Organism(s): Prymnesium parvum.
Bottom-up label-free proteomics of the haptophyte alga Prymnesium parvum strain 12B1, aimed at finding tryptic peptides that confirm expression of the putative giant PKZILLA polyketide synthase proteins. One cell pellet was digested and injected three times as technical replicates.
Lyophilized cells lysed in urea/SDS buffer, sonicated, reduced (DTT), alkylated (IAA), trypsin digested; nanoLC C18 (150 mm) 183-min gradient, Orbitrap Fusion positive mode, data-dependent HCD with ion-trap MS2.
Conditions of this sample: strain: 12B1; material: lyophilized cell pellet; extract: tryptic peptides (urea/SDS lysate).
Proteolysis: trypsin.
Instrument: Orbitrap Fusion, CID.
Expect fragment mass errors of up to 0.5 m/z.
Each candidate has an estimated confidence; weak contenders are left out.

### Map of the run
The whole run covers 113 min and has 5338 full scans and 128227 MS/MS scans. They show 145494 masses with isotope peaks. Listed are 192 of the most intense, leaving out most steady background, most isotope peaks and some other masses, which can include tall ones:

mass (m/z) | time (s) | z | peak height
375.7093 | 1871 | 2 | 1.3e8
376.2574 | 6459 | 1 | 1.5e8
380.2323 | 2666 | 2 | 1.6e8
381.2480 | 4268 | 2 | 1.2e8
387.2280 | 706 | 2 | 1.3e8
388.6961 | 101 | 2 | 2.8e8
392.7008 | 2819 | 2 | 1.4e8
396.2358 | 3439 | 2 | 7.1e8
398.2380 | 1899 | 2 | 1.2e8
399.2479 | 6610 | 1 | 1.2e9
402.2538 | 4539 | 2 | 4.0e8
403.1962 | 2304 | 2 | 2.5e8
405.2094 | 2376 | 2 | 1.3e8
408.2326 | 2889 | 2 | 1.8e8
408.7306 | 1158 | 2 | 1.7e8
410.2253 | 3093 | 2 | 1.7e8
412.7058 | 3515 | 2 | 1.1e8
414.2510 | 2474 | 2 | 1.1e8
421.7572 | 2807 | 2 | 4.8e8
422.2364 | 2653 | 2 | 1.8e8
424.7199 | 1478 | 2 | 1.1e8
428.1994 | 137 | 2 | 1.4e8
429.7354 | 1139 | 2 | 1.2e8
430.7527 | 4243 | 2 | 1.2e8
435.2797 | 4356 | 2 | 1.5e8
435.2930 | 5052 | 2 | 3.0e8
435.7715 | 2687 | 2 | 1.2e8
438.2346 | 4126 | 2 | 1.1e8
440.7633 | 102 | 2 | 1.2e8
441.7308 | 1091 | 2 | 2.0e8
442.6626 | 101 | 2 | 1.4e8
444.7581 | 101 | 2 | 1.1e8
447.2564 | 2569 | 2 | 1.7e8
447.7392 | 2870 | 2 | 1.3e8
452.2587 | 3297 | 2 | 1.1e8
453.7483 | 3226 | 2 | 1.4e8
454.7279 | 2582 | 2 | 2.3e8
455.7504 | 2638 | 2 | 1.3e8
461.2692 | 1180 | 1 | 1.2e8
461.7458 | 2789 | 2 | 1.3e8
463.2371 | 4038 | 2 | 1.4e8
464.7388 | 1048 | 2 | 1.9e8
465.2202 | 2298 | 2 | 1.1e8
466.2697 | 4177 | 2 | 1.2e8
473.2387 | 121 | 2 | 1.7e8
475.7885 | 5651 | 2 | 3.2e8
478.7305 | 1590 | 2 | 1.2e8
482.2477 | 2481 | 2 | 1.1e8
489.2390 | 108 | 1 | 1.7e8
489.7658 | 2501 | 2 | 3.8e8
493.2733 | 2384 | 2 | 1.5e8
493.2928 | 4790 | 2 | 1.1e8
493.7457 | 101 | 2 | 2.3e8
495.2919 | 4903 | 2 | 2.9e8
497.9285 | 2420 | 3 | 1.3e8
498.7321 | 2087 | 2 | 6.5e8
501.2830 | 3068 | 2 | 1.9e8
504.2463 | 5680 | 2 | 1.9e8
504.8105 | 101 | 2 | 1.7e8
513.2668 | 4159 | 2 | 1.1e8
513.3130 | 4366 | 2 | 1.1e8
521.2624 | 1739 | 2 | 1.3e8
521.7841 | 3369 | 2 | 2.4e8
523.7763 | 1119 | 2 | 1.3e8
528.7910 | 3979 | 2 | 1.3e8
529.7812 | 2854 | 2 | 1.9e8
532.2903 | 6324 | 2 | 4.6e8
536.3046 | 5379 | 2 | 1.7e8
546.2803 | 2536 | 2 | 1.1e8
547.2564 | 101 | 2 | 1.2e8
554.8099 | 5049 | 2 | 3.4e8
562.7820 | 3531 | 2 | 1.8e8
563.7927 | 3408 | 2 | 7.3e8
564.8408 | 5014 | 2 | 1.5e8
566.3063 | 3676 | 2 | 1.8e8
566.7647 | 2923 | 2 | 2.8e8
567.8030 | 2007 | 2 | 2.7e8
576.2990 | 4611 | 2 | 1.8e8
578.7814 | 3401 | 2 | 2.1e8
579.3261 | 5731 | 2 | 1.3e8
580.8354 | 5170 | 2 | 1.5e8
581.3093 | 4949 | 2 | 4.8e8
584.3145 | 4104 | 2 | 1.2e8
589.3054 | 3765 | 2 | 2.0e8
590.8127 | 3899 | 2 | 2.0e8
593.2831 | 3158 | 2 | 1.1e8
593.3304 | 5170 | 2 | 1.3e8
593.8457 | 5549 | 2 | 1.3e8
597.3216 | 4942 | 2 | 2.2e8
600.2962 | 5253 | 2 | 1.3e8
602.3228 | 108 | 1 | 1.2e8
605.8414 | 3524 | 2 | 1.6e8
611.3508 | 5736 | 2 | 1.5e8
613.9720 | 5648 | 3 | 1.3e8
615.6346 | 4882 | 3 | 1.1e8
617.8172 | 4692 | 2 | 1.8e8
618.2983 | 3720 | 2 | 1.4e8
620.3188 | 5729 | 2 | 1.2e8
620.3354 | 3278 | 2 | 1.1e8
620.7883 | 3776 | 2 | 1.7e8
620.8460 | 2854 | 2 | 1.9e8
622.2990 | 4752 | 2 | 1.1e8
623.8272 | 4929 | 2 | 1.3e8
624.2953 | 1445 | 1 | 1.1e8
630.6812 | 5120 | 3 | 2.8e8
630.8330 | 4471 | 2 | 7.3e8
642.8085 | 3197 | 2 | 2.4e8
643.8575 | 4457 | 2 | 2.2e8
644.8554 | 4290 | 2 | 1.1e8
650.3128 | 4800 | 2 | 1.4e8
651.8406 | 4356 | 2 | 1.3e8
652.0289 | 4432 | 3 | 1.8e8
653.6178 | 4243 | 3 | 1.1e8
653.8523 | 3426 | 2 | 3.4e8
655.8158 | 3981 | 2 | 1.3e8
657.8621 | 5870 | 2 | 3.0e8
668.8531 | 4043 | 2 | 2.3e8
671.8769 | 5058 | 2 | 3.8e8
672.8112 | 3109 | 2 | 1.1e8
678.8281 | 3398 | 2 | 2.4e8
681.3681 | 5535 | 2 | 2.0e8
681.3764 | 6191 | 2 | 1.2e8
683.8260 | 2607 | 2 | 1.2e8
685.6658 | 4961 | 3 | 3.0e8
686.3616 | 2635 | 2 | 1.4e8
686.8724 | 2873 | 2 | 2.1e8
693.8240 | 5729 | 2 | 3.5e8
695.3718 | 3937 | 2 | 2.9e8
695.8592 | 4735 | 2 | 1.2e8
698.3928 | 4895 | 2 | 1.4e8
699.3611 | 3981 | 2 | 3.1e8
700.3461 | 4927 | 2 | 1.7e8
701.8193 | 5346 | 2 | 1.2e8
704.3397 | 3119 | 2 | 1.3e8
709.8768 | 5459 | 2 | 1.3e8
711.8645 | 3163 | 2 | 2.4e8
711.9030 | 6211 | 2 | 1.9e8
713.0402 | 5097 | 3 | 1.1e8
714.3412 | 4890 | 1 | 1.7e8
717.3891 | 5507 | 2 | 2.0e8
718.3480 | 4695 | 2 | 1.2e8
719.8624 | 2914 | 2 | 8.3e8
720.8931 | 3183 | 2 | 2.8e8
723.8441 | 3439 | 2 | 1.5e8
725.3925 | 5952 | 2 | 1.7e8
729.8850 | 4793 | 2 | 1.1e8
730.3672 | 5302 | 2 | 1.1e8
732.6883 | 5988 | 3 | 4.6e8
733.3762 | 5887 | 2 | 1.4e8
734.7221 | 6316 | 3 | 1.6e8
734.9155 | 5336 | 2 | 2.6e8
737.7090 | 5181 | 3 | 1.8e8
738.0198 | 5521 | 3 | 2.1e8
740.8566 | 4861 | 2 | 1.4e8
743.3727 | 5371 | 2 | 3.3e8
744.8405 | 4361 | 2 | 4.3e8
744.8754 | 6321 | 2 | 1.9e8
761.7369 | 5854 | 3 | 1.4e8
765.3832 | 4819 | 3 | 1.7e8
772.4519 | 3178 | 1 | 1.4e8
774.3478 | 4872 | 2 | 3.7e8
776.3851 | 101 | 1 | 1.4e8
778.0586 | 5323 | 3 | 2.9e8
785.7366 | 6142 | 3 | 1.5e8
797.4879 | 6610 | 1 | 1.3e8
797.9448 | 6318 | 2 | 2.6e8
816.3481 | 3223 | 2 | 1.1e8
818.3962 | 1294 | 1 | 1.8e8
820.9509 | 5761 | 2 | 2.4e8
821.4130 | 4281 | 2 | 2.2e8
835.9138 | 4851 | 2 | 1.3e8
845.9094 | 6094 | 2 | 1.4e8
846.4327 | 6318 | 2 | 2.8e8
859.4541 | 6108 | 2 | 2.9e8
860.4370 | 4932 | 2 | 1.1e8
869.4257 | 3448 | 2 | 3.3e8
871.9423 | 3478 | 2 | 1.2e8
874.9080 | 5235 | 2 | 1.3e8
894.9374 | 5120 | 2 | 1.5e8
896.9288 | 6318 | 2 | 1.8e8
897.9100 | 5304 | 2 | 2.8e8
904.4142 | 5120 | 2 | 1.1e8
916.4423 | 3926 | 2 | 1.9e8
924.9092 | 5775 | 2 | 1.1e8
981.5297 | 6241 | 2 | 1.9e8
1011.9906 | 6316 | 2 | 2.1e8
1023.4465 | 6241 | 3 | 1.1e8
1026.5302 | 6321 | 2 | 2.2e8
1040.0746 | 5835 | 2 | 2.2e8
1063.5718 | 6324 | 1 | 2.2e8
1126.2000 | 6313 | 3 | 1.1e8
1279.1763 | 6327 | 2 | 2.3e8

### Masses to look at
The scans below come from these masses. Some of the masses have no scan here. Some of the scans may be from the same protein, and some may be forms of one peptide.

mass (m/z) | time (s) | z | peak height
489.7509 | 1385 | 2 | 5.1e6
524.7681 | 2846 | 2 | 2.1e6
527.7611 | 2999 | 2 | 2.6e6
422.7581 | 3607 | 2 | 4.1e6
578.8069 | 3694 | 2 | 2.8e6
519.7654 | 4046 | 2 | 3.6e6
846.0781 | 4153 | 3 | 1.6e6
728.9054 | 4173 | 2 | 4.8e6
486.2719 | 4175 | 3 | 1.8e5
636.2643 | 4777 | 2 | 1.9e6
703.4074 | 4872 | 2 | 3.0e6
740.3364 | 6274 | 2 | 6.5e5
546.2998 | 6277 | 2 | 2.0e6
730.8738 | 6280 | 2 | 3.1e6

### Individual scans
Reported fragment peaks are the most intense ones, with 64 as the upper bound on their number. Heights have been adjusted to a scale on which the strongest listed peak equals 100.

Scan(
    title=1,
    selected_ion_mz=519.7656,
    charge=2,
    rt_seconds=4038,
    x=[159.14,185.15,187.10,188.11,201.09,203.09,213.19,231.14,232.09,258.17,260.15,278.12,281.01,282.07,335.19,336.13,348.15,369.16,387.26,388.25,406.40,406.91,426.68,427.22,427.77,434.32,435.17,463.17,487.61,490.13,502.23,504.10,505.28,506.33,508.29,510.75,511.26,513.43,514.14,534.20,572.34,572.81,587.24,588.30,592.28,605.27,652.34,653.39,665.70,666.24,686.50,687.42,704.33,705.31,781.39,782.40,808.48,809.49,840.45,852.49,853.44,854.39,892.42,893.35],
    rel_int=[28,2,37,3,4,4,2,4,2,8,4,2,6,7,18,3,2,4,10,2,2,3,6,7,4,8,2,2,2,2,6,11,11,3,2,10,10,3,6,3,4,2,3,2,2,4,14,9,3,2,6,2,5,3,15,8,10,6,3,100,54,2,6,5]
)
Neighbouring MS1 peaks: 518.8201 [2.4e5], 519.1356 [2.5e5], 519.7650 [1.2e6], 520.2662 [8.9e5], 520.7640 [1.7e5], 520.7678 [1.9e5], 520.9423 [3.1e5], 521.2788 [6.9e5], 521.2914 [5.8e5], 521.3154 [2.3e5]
Leading candidate: SVAEFAVGMK (0.99)
Peak identities: a2 at 159.14, b2 at 187.10, b3 at 258.17, y2-H2O at 260.15, y2 at 278.12, y3 at 335.19, b4-H2O at 369.16, b4 at 387.26, b4 isotope at 388.25, y4 at 434.32, y4 isotope at 435.17, y5 at 505.28, precursor-H2O^2 at 510.75, b5 at 534.20, b6-H2O at 587.24, b6 at 605.27, y6 at 652.34, b7 at 704.33, b7 isotope at 705.31, y7 at 781.39, y7 isotope at 782.40, y8 at 852.49, y8 isotope at 853.44, b9 at 892.42

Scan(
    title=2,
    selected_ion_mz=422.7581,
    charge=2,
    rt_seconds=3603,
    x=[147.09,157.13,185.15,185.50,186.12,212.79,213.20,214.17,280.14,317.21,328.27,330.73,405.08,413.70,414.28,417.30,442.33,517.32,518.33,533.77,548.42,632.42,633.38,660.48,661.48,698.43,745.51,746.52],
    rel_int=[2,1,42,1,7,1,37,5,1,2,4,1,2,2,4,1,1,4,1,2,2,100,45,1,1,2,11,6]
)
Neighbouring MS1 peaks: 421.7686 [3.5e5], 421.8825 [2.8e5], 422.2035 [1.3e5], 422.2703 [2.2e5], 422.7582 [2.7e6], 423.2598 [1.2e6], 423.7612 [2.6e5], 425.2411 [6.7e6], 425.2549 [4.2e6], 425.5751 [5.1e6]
Leading candidate: VLDSLGIK (0.99)
Peak identities: y1 at 147.09, a2 at 185.15, b2 at 213.20, y3 at 317.21, b3 at 328.27, y5 at 517.32, y5 isotope at 518.33, y6 at 632.42, y6 isotope at 633.38, b7 at 698.43, y7 at 745.51, y7 isotope at 746.52

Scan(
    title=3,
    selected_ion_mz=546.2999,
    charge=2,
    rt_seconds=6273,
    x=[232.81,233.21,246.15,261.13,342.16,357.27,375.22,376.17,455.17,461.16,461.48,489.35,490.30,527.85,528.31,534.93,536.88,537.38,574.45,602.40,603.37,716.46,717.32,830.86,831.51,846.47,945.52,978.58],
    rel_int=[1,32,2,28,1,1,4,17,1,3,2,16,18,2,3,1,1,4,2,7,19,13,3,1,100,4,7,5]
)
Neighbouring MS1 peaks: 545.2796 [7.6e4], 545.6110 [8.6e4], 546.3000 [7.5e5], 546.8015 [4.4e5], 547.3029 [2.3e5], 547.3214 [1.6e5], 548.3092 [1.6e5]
Leading candidate: LFDLLDEVK (0.99)
Peak identities: a2 at 233.21, y2 at 246.15, b2 at 261.13, y3-H2O at 357.27, y3 at 375.22, b3 at 376.17, b4 at 489.35, y4 at 490.30, precursor-H2O^2 at 537.38, a5 at 574.45, b5 at 602.40, y5 at 603.37, y6 at 716.46, y7 at 831.51, b7 at 846.47, b8 at 945.52, y8 at 978.58

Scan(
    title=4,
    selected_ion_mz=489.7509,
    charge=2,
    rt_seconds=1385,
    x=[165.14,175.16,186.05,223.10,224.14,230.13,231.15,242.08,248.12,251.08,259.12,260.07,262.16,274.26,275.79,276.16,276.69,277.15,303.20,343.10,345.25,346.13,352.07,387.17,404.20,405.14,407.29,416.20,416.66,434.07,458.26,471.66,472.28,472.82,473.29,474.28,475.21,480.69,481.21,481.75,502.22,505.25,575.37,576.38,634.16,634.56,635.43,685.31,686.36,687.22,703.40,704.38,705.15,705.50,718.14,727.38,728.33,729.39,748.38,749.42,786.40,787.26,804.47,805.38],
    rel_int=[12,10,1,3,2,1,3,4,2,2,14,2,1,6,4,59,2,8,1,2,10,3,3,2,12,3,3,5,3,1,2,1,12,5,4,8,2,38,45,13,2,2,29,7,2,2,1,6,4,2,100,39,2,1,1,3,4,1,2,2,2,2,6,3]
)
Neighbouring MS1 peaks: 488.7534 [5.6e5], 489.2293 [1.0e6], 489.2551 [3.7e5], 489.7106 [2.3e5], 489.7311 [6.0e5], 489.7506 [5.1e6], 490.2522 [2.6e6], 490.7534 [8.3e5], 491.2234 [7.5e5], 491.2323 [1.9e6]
Leading candidate: FQQTEAVR (0.99)
Peak identities: y1 at 175.16, a2 at 248.12, b2-NH3 at 259.12, y2 at 274.26, b2 at 276.16, y3 at 345.25, b3-NH3 at 387.17, b3 at 404.20, b3 isotope at 405.14, y7^2 at 416.20, y4 at 474.28, y4 isotope at 475.21, precursor-H2O^2 at 481.21, b4 at 505.25, y5 at 575.37, y5 isotope at 576.38, y6-H2O at 685.31, y6 at 703.40, y6 isotope at 704.38, b7-H2O at 786.40, b7-H2O isotope at 787.26, b7 at 804.47, b7 isotope at 805.38

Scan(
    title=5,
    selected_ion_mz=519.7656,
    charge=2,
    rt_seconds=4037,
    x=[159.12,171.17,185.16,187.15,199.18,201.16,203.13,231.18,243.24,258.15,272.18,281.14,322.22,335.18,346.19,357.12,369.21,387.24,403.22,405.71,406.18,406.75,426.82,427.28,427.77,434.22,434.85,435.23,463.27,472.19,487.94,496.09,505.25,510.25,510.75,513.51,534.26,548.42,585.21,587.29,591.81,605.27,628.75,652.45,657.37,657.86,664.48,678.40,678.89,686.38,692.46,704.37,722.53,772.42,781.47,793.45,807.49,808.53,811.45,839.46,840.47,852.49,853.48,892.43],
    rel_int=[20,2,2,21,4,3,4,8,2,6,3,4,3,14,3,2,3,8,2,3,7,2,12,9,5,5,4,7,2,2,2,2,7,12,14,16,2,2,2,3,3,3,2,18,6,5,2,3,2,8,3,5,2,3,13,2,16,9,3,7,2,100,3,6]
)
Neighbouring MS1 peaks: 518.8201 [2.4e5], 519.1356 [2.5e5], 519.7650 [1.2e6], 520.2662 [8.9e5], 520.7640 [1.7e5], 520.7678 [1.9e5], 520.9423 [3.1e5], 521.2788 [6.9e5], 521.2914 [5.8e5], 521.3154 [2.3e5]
The same precursor as scan 1 and at about the same time. The peaks in common include that scan's b7, b9, y3, y4, y5, y6, y7 and y8.
Leading candidate: SVAEFAVGMK (0.99)
Peak identities: a2 at 159.12, b2 at 187.15, b3 at 258.15, y3 at 335.18, b4-H2O at 369.21, b4 at 387.24, y8^2 at 426.82, y4 at 434.22, y5 at 505.25, precursor-H2O^2 at 510.75, b5 at 534.26, b6-H2O at 587.29, b6 at 605.27, y6 at 652.45, b7-H2O at 686.38, b7 at 704.37, y7 at 781.47, y8 at 852.49, y8 isotope at 853.48, b9 at 892.43

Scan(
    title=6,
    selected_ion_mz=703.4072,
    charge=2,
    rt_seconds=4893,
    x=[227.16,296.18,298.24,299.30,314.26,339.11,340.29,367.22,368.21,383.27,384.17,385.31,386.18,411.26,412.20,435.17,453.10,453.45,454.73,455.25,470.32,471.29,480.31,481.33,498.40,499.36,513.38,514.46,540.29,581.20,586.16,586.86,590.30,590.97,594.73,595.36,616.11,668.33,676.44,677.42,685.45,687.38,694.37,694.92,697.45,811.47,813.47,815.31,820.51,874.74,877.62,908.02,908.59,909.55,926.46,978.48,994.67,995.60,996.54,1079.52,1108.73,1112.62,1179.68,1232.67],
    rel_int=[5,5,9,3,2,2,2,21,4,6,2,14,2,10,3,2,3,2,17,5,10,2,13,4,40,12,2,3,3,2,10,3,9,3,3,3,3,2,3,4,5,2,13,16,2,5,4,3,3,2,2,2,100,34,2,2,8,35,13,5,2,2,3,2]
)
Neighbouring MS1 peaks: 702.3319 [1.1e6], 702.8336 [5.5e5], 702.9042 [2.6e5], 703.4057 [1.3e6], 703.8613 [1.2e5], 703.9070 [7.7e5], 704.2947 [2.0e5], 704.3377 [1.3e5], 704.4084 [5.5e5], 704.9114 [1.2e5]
Leading candidate: LLALSPPQSPINR (0.99)
Peak identities: b2 at 227.16, b3 at 298.24, a4 at 383.27, y3-NH3 at 385.31, y3-NH3 isotope at 386.18, b4 at 411.26, b4 isotope at 412.20, y8^2 at 454.73, a5 at 470.32, b5-H2O at 480.31, b5 at 498.40, y4 at 499.36, y5 at 586.16, y11^2 at 590.30, b6 at 595.36, precursor-H2O^2 at 694.37, y7 at 811.47, b8 at 820.51, y8 at 908.59, y8 isotope at 909.55, y9-NH3 at 978.48, y9 at 995.60, y9 isotope at 996.54, y11 at 1179.68

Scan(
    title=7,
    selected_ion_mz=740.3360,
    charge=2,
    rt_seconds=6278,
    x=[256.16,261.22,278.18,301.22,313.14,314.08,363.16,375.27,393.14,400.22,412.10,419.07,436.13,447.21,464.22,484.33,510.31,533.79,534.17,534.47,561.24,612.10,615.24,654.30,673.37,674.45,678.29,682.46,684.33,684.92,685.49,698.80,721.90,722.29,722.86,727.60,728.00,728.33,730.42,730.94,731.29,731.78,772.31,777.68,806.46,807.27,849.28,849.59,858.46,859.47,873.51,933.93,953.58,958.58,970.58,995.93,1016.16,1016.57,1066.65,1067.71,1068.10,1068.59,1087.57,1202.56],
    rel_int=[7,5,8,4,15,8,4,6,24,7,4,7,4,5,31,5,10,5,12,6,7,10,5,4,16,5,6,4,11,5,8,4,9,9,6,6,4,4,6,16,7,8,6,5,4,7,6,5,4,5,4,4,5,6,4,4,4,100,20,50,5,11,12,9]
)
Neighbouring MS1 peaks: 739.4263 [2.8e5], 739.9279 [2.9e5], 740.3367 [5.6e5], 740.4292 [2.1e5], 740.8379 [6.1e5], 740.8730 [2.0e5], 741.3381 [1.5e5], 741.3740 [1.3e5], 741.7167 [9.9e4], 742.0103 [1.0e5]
Leading candidate: YNDAPFVYFGMR (0.99)
Peak identities: b2-NH3 at 261.22, b2 at 278.18, y3 at 363.16, b3-H2O at 375.27, b3 at 393.14, a4 at 436.13, b4-NH3 at 447.21, b4 at 464.22, y4 at 510.31, b5 at 561.24, y5 at 673.37, y5 isotope at 674.45, b7 at 807.27, b8 at 970.58, y8 at 1016.57, y9 at 1087.57, y10 at 1202.56

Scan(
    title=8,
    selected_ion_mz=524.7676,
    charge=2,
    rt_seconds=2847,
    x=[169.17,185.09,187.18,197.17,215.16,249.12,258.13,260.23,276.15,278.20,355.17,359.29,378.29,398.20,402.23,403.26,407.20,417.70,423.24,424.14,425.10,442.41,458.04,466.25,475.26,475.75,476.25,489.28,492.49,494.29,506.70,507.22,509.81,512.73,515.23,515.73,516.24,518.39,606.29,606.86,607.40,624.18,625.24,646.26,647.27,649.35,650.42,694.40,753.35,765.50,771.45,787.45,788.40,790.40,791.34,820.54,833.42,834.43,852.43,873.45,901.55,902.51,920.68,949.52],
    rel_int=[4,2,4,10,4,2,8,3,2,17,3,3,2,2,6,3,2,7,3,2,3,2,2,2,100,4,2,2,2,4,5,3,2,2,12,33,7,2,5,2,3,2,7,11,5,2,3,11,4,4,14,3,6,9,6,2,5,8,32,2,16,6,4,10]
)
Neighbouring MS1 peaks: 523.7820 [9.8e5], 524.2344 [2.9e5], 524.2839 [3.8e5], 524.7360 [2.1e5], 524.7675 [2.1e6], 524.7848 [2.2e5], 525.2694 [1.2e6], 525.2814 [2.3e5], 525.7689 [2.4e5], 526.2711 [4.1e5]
Leading candidate: VPSASLSEMK (0.99)
Peak identities: a2 at 169.17, b2 at 197.17, y2-H2O at 260.23, y2 at 278.20, b4 at 355.17, y3 at 407.20, b5 at 442.41, y9^2 at 475.26, y4 at 494.29, precursor-H2O^2 at 515.73, y6 at 694.40, b8-H2O at 753.35, y7 at 765.50, b8 at 771.45, y8-H2O at 834.43, y8 at 852.43, b9 at 902.51, y9 at 949.52

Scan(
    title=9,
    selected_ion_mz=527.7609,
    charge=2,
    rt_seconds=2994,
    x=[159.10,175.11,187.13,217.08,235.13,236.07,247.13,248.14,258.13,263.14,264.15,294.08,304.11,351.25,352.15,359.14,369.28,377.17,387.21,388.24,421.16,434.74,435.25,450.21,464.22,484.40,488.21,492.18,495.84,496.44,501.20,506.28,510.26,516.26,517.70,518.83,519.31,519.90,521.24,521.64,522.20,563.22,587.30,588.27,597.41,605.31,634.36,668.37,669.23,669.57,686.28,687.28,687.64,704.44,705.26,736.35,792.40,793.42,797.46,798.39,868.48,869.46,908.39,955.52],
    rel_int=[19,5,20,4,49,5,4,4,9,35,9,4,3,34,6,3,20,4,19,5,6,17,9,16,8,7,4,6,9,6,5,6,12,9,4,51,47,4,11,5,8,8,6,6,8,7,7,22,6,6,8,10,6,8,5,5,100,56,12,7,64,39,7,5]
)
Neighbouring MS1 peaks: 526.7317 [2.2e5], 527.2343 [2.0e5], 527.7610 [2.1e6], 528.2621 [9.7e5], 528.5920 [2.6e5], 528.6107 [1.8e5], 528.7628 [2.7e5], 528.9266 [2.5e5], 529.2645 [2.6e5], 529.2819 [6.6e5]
Relative to scan 1, the neutral mass is about 15.99 Da heavier. Recurring here: scan 1's b2, b3, b4, b6 and b7. Shifted by that mass: that scan's b9 to 908.39, y2 to 294.08, y3 to 351.25, y4 to 450.21, y5 to 521.24.
Leading candidate: SVAEFAVGM[Oxidation]K (0.99)
Peak identities: a2 at 159.10, b2 at 187.13, b3 at 258.13, y2 at 294.08, y3 at 351.25, y3 isotope at 352.15, a4 at 359.14, b4-H2O at 369.28, b4 at 387.21, b4 isotope at 388.24, y8^2 at 434.74, y4 at 450.21, y9^2 at 484.40, a5 at 506.28, b5-H2O at 516.26, precursor-H2O^2 at 518.83, y5 at 521.24, b6-H2O at 587.30, b6 at 605.31, y6 at 668.37, y6 isotope at 669.23, b7-H2O at 686.28, b7 at 704.44, y7 at 797.46, y7 isotope at 798.39, y8 at 868.48, y8 isotope at 869.46, b9 at 908.39

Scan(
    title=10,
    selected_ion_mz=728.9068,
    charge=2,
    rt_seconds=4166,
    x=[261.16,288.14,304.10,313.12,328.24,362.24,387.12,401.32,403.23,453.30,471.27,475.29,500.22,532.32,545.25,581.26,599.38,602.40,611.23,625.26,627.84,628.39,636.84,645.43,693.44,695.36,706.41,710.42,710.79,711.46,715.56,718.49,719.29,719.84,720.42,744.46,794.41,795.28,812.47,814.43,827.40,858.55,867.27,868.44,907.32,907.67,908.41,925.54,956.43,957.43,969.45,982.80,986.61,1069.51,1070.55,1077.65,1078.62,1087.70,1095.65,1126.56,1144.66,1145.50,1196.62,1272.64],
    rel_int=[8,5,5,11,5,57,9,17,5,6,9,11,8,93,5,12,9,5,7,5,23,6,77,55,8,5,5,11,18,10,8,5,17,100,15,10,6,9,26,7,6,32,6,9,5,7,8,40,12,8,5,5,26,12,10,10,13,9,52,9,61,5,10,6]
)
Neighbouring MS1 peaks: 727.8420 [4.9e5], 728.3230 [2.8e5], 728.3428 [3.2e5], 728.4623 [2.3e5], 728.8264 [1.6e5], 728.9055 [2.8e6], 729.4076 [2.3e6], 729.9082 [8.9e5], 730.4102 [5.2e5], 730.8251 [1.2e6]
Leading candidate: ALQGTQNVLGLTNK (0.99)
Peak identities: y2 at 261.16, b3 at 313.12, y3 at 362.24, b5-H2O at 453.30, b5 at 471.27, y4 at 475.29, y5 at 532.32, b6-H2O at 581.26, b6 at 599.38, y12-H2O^2 at 627.84, y6-NH3 at 628.39, y12^2 at 636.84, y6 at 645.43, y13^2 at 693.44, b7-H2O at 695.36, precursor-H2O^2 at 719.84, y7 at 744.46, b8-H2O at 794.41, b8 at 812.47, y8 at 858.55, b9-H2O at 907.67, b9 at 925.54, y9 at 986.61, b11-H2O at 1077.65, b11-NH3 at 1078.62, y10 at 1087.70, b11 at 1095.65, y11-H2O at 1126.56, y11 at 1144.66, y11 isotope at 1145.50, b12 at 1196.62, y12 at 1272.64

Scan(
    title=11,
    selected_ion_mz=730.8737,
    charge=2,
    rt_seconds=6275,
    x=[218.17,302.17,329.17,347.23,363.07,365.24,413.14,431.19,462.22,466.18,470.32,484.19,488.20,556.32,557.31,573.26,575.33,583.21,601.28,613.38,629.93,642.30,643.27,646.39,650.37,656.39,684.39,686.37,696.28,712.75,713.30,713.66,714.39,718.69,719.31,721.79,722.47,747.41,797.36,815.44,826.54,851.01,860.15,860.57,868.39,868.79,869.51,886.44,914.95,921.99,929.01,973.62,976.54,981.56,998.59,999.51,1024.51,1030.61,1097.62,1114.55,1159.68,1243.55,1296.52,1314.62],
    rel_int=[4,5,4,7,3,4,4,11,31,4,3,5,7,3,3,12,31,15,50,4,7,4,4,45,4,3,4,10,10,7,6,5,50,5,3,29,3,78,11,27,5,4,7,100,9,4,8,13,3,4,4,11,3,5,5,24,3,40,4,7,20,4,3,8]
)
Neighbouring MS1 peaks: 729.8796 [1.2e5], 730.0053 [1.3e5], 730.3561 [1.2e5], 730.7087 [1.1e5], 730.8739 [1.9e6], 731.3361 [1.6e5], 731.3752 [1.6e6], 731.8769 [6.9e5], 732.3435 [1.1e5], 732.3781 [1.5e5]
Leading candidate: SDVEGILTAIDEAK (0.99)
Peak identities: y2 at 218.17, b3 at 302.17, y3-H2O at 329.17, y3 at 347.23, b4-H2O at 413.14, b4 at 431.19, y4 at 462.22, b5-H2O at 470.32, b5 at 488.20, y5-H2O at 557.31, a6 at 573.26, y5 at 575.33, b6-H2O at 583.21, b6 at 601.28, y12^2 at 629.93, y6 at 646.39, a7 at 686.37, b7-H2O at 696.28, b7 at 714.39, precursor-H2O^2 at 721.79, y7 at 747.41, b8-H2O at 797.36, b8 at 815.44, y8 at 860.57, b9-H2O at 868.39, b9 at 886.44, y9 at 973.62, b10-H2O at 981.56, b10 at 999.51, y10 at 1030.61, b11 at 1114.55, y11 at 1159.68, b12 at 1243.55, b13 at 1314.62

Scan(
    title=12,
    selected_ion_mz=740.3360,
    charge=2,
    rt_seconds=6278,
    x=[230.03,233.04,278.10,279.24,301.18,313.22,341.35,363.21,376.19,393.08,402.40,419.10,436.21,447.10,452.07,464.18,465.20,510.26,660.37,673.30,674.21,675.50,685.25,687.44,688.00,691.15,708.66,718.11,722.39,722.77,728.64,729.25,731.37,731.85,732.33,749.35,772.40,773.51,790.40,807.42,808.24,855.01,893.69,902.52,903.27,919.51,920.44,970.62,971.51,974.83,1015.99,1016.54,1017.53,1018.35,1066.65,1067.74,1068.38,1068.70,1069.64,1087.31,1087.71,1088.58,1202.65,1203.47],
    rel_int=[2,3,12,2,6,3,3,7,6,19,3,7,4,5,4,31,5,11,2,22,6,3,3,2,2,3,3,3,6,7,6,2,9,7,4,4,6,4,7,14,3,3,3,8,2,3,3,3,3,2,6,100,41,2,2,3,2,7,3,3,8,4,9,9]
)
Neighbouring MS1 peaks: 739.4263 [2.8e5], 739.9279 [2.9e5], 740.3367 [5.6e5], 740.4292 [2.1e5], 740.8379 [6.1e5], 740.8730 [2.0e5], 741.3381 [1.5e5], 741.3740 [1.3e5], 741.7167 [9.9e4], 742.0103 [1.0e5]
Same precursor as scan 7 and at about the same time. Recurring here: that scan's b4, b7, y3, y4, y5, y8, y9 and y10.
Leading candidate: YNDAPFVYFGMR (0.99)
Peak identities: b2 at 278.10, y3 at 363.21, b3-NH3 at 376.19, b3 at 393.08, a4 at 436.21, b4-NH3 at 447.10, b4 at 464.18, b4 isotope at 465.20, y4 at 510.26, y5 at 673.30, y5 isotope at 674.21, precursor-H2O^2 at 731.37, y6 at 772.40, b7-NH3 at 790.40, b7 at 807.42, b7 isotope at 808.24, y7-NH3 at 902.52, y7 at 919.51, y8 at 1016.54, y8 isotope at 1017.53, y9 at 1087.71, y9 isotope at 1088.58, y10 at 1202.65

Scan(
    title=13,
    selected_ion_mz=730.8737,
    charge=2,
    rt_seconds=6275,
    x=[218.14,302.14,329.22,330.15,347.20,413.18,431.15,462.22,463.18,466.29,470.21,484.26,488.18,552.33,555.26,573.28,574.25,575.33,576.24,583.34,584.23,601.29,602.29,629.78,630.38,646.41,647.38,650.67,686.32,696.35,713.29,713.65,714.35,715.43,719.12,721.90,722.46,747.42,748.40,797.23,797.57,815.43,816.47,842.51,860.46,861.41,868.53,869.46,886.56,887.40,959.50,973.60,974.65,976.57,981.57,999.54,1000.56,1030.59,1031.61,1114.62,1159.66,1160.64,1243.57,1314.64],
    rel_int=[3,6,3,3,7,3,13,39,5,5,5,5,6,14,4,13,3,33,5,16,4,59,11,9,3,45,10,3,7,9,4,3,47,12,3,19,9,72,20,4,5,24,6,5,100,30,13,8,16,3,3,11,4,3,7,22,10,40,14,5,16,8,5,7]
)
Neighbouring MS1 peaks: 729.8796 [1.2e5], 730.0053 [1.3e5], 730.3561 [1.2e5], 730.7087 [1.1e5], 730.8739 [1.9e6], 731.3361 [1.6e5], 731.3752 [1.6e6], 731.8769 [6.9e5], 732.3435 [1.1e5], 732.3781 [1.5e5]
The same precursor as scan 11 and at about the same time. Shared peaks include that scan's y5, y6, y7, y8, y9, y10, y11 and y12^2.
Leading candidate: SDVEGILTAIDEAK (0.99)
Peak identities: y2 at 218.14, b3 at 302.14, y3-H2O at 329.22, y3 at 347.20, b4-H2O at 413.18, b4 at 431.15, y4 at 462.22, y4 isotope at 463.18, b5-H2O at 470.21, b5 at 488.18, a6 at 573.28, y5 at 575.33, y5 isotope at 576.24, b6-H2O at 583.34, b6 at 601.29, b6 isotope at 602.29, y12^2 at 629.78, y6 at 646.41, y6 isotope at 647.38, a7 at 686.32, b7-H2O at 696.35, b7 at 714.35, b7 isotope at 715.43, precursor-H2O^2 at 721.90, y7 at 747.42, y7 isotope at 748.40, b8 at 815.43, b8 isotope at 816.47, y8-H2O at 842.51, y8 at 860.46, y8 isotope at 861.41, b9-H2O at 868.53, b9 at 886.56, b9 isotope at 887.40, y9 at 973.60, y9 isotope at 974.65, b10-H2O at 981.57, b10 at 999.54, b10 isotope at 1000.56, y10 at 1030.59, y10 isotope at 1031.61, b11 at 1114.62, y11 at 1159.66, y11 isotope at 1160.64, b12 at 1243.57, b13 at 1314.64

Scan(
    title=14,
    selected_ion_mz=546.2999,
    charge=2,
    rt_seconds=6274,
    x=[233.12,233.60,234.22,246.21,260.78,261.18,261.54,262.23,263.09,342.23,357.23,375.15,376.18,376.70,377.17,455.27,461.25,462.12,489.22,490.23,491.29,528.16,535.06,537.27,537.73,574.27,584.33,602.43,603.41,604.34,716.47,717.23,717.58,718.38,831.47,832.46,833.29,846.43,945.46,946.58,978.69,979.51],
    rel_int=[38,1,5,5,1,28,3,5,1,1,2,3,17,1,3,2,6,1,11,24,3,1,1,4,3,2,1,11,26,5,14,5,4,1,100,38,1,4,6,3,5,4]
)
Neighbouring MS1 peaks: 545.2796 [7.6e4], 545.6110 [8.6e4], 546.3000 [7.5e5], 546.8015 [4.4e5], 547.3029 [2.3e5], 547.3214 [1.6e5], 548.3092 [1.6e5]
The same precursor as scan 3 and at about the same time. The peaks in common include that scan's b7, b8, y2, y3, y4, y5, y6 and y7.
Leading candidate: LFDLLDEVK (0.99)
Peak identities: a2 at 233.12, y2 at 246.21, b2 at 261.18, y3 at 375.15, b3 at 376.18, a4 at 461.25, b4 at 489.22, y4 at 490.23, y4 isotope at 491.29, precursor-H2O^2 at 537.27, b5-H2O at 584.33, b5 at 602.43, y5 at 603.41, y5 isotope at 604.34, y6 at 716.47, y7 at 831.47, y7 isotope at 832.46, b7 at 846.43, b8 at 945.46, b8 isotope at 946.58

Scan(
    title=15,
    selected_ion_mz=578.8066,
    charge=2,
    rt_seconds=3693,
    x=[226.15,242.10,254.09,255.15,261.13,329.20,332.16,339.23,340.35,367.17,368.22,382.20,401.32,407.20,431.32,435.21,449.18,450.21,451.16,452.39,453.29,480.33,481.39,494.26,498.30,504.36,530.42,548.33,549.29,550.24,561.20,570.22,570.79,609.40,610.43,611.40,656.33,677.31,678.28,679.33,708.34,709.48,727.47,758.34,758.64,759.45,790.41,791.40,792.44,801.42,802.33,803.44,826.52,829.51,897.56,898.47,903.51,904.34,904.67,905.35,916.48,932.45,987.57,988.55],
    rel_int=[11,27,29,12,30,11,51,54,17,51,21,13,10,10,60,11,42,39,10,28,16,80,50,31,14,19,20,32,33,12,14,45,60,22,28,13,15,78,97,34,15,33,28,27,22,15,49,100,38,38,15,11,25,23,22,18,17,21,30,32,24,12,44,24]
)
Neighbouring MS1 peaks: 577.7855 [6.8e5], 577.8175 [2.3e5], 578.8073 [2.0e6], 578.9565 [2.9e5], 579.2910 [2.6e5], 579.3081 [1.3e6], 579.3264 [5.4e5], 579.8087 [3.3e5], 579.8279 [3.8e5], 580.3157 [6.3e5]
Leading candidate: GPVLIEVNC[Carbamidomethyl]R (0.99)
Peak identities: a3 at 226.15, b3 at 254.09, y5^2 or a4 at 339.23, b4 at 367.17, y3 at 449.18, b5 at 480.33, y4 at 548.33, b6 at 609.40, y5 at 677.31, b7 at 708.34, y6 at 790.41, y7 at 903.51

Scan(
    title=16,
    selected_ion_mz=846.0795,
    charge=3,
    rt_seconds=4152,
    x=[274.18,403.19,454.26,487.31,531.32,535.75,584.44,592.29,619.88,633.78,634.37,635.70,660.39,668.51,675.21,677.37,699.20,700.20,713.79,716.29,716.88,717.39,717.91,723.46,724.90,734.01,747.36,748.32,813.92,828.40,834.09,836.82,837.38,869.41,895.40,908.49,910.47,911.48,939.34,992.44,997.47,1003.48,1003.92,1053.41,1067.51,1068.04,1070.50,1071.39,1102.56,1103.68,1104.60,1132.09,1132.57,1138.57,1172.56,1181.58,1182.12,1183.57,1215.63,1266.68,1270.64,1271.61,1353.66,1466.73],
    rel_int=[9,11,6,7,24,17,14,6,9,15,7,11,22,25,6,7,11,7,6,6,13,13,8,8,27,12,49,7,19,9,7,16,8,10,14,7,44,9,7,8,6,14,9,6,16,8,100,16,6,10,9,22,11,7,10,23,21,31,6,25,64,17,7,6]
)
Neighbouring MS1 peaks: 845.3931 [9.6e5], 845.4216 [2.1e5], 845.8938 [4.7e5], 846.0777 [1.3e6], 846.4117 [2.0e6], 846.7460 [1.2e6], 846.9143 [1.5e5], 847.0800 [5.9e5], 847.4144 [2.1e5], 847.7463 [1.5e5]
Leading candidate: AVVKPVEGAGSDGVSIC[Carbamidomethyl]YSEQEVR (0.99)
Peak identities: y2 at 274.18, y3 at 403.19, y4 at 531.32, y8^2 at 535.75, b13^2 at 584.44, y9^2 at 592.29, b14^2 at 633.78, y5 at 660.39, b15-H2O^2 at 668.51, b15^2 at 677.37, y12^2 at 713.79, b7 at 723.46, b16-H2O^2 at 724.90, b16^2 at 734.01, y6 at 747.36, y6 isotope at 748.32, b17^2 at 813.92, b18^2 at 895.40, b10 at 908.49, y7 at 910.47, y7 isotope at 911.48, b20^2 at 1003.48, y8-NH3 at 1053.41, b21^2 at 1067.51, y8 at 1070.50, y8 isotope at 1071.39, b22^2 at 1132.09, b23-H2O^2 at 1172.56, b23^2 at 1181.58, y9 at 1183.57, b14 at 1266.68, y10 at 1270.64, y10 isotope at 1271.61, b15 at 1353.66, b16 at 1466.73

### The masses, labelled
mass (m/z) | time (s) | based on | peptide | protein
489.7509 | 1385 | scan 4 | FQQTEAVR | ATP-grasp domain-containing protein (A0AB34JRC0)
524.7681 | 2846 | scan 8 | VPSASLSEMK | ATP-grasp domain-containing protein (A0AB34JRC0)
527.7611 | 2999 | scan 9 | SVAEFAVGM[Oxidation]K | TauD/TfdA-like domain-containing protein (A0AB34K0D8)
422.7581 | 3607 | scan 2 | VLDSLGIK | ATP-grasp domain-containing protein (A0AB34JRC0)
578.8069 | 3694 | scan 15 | GPVLIEVNC[Carbamidomethyl]R | ATP-grasp domain-containing protein (A0AB34JRC0)
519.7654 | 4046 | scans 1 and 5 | SVAEFAVGMK | TauD/TfdA-like domain-containing protein (A0AB34K0D8)
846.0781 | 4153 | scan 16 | AVVKPVEGAGSDGVSIC[Carbamidomethyl]YSEQEVR | ATP-grasp domain-containing protein (A0AB34JRC0)
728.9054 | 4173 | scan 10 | ALQGTQNVLGLTNK | ATP-grasp domain-containing protein (A0AB34JRC0)
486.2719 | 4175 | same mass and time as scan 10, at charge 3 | ALQGTQNVLGLTNK | ATP-grasp domain-containing protein (A0AB34JRC0)
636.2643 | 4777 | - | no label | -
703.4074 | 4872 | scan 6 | LLALSPPQSPINR | TauD/TfdA-like domain-containing protein (A0AB34K0D8)
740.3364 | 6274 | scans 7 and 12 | YNDAPFVYFGMR | ATP-grasp domain-containing protein (A0AB34JRC0)
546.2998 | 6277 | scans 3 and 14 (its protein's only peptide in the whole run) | LFDLLDEVK | VWFA domain-containing protein (A0AB34IRX1) (rests on one peptide)
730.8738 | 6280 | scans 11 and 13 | SDVEGILTAIDEAK | ATP-grasp domain-containing protein (A0AB34JRC0)

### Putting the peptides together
- Scans 1, 5, 6 and 9: 2 peptides of TauD/TfdA-like domain-containing protein (AB1Y20_009314, A0AB34K0D8). These scans cover residues 265-274 and 293-305 of its 408 residues.
- Scans 2, 4, 7, 8, 10, 11, 12, 13, 15 and 16: 8 peptides of ATP-grasp domain-containing protein (AB1Y20_018302, A0AB34JRC0). These scans cover residues 280-287, 319-342, 347-360, 397-408, 428-435, 449-458, 513-526 and 597-606 of its 613 residues.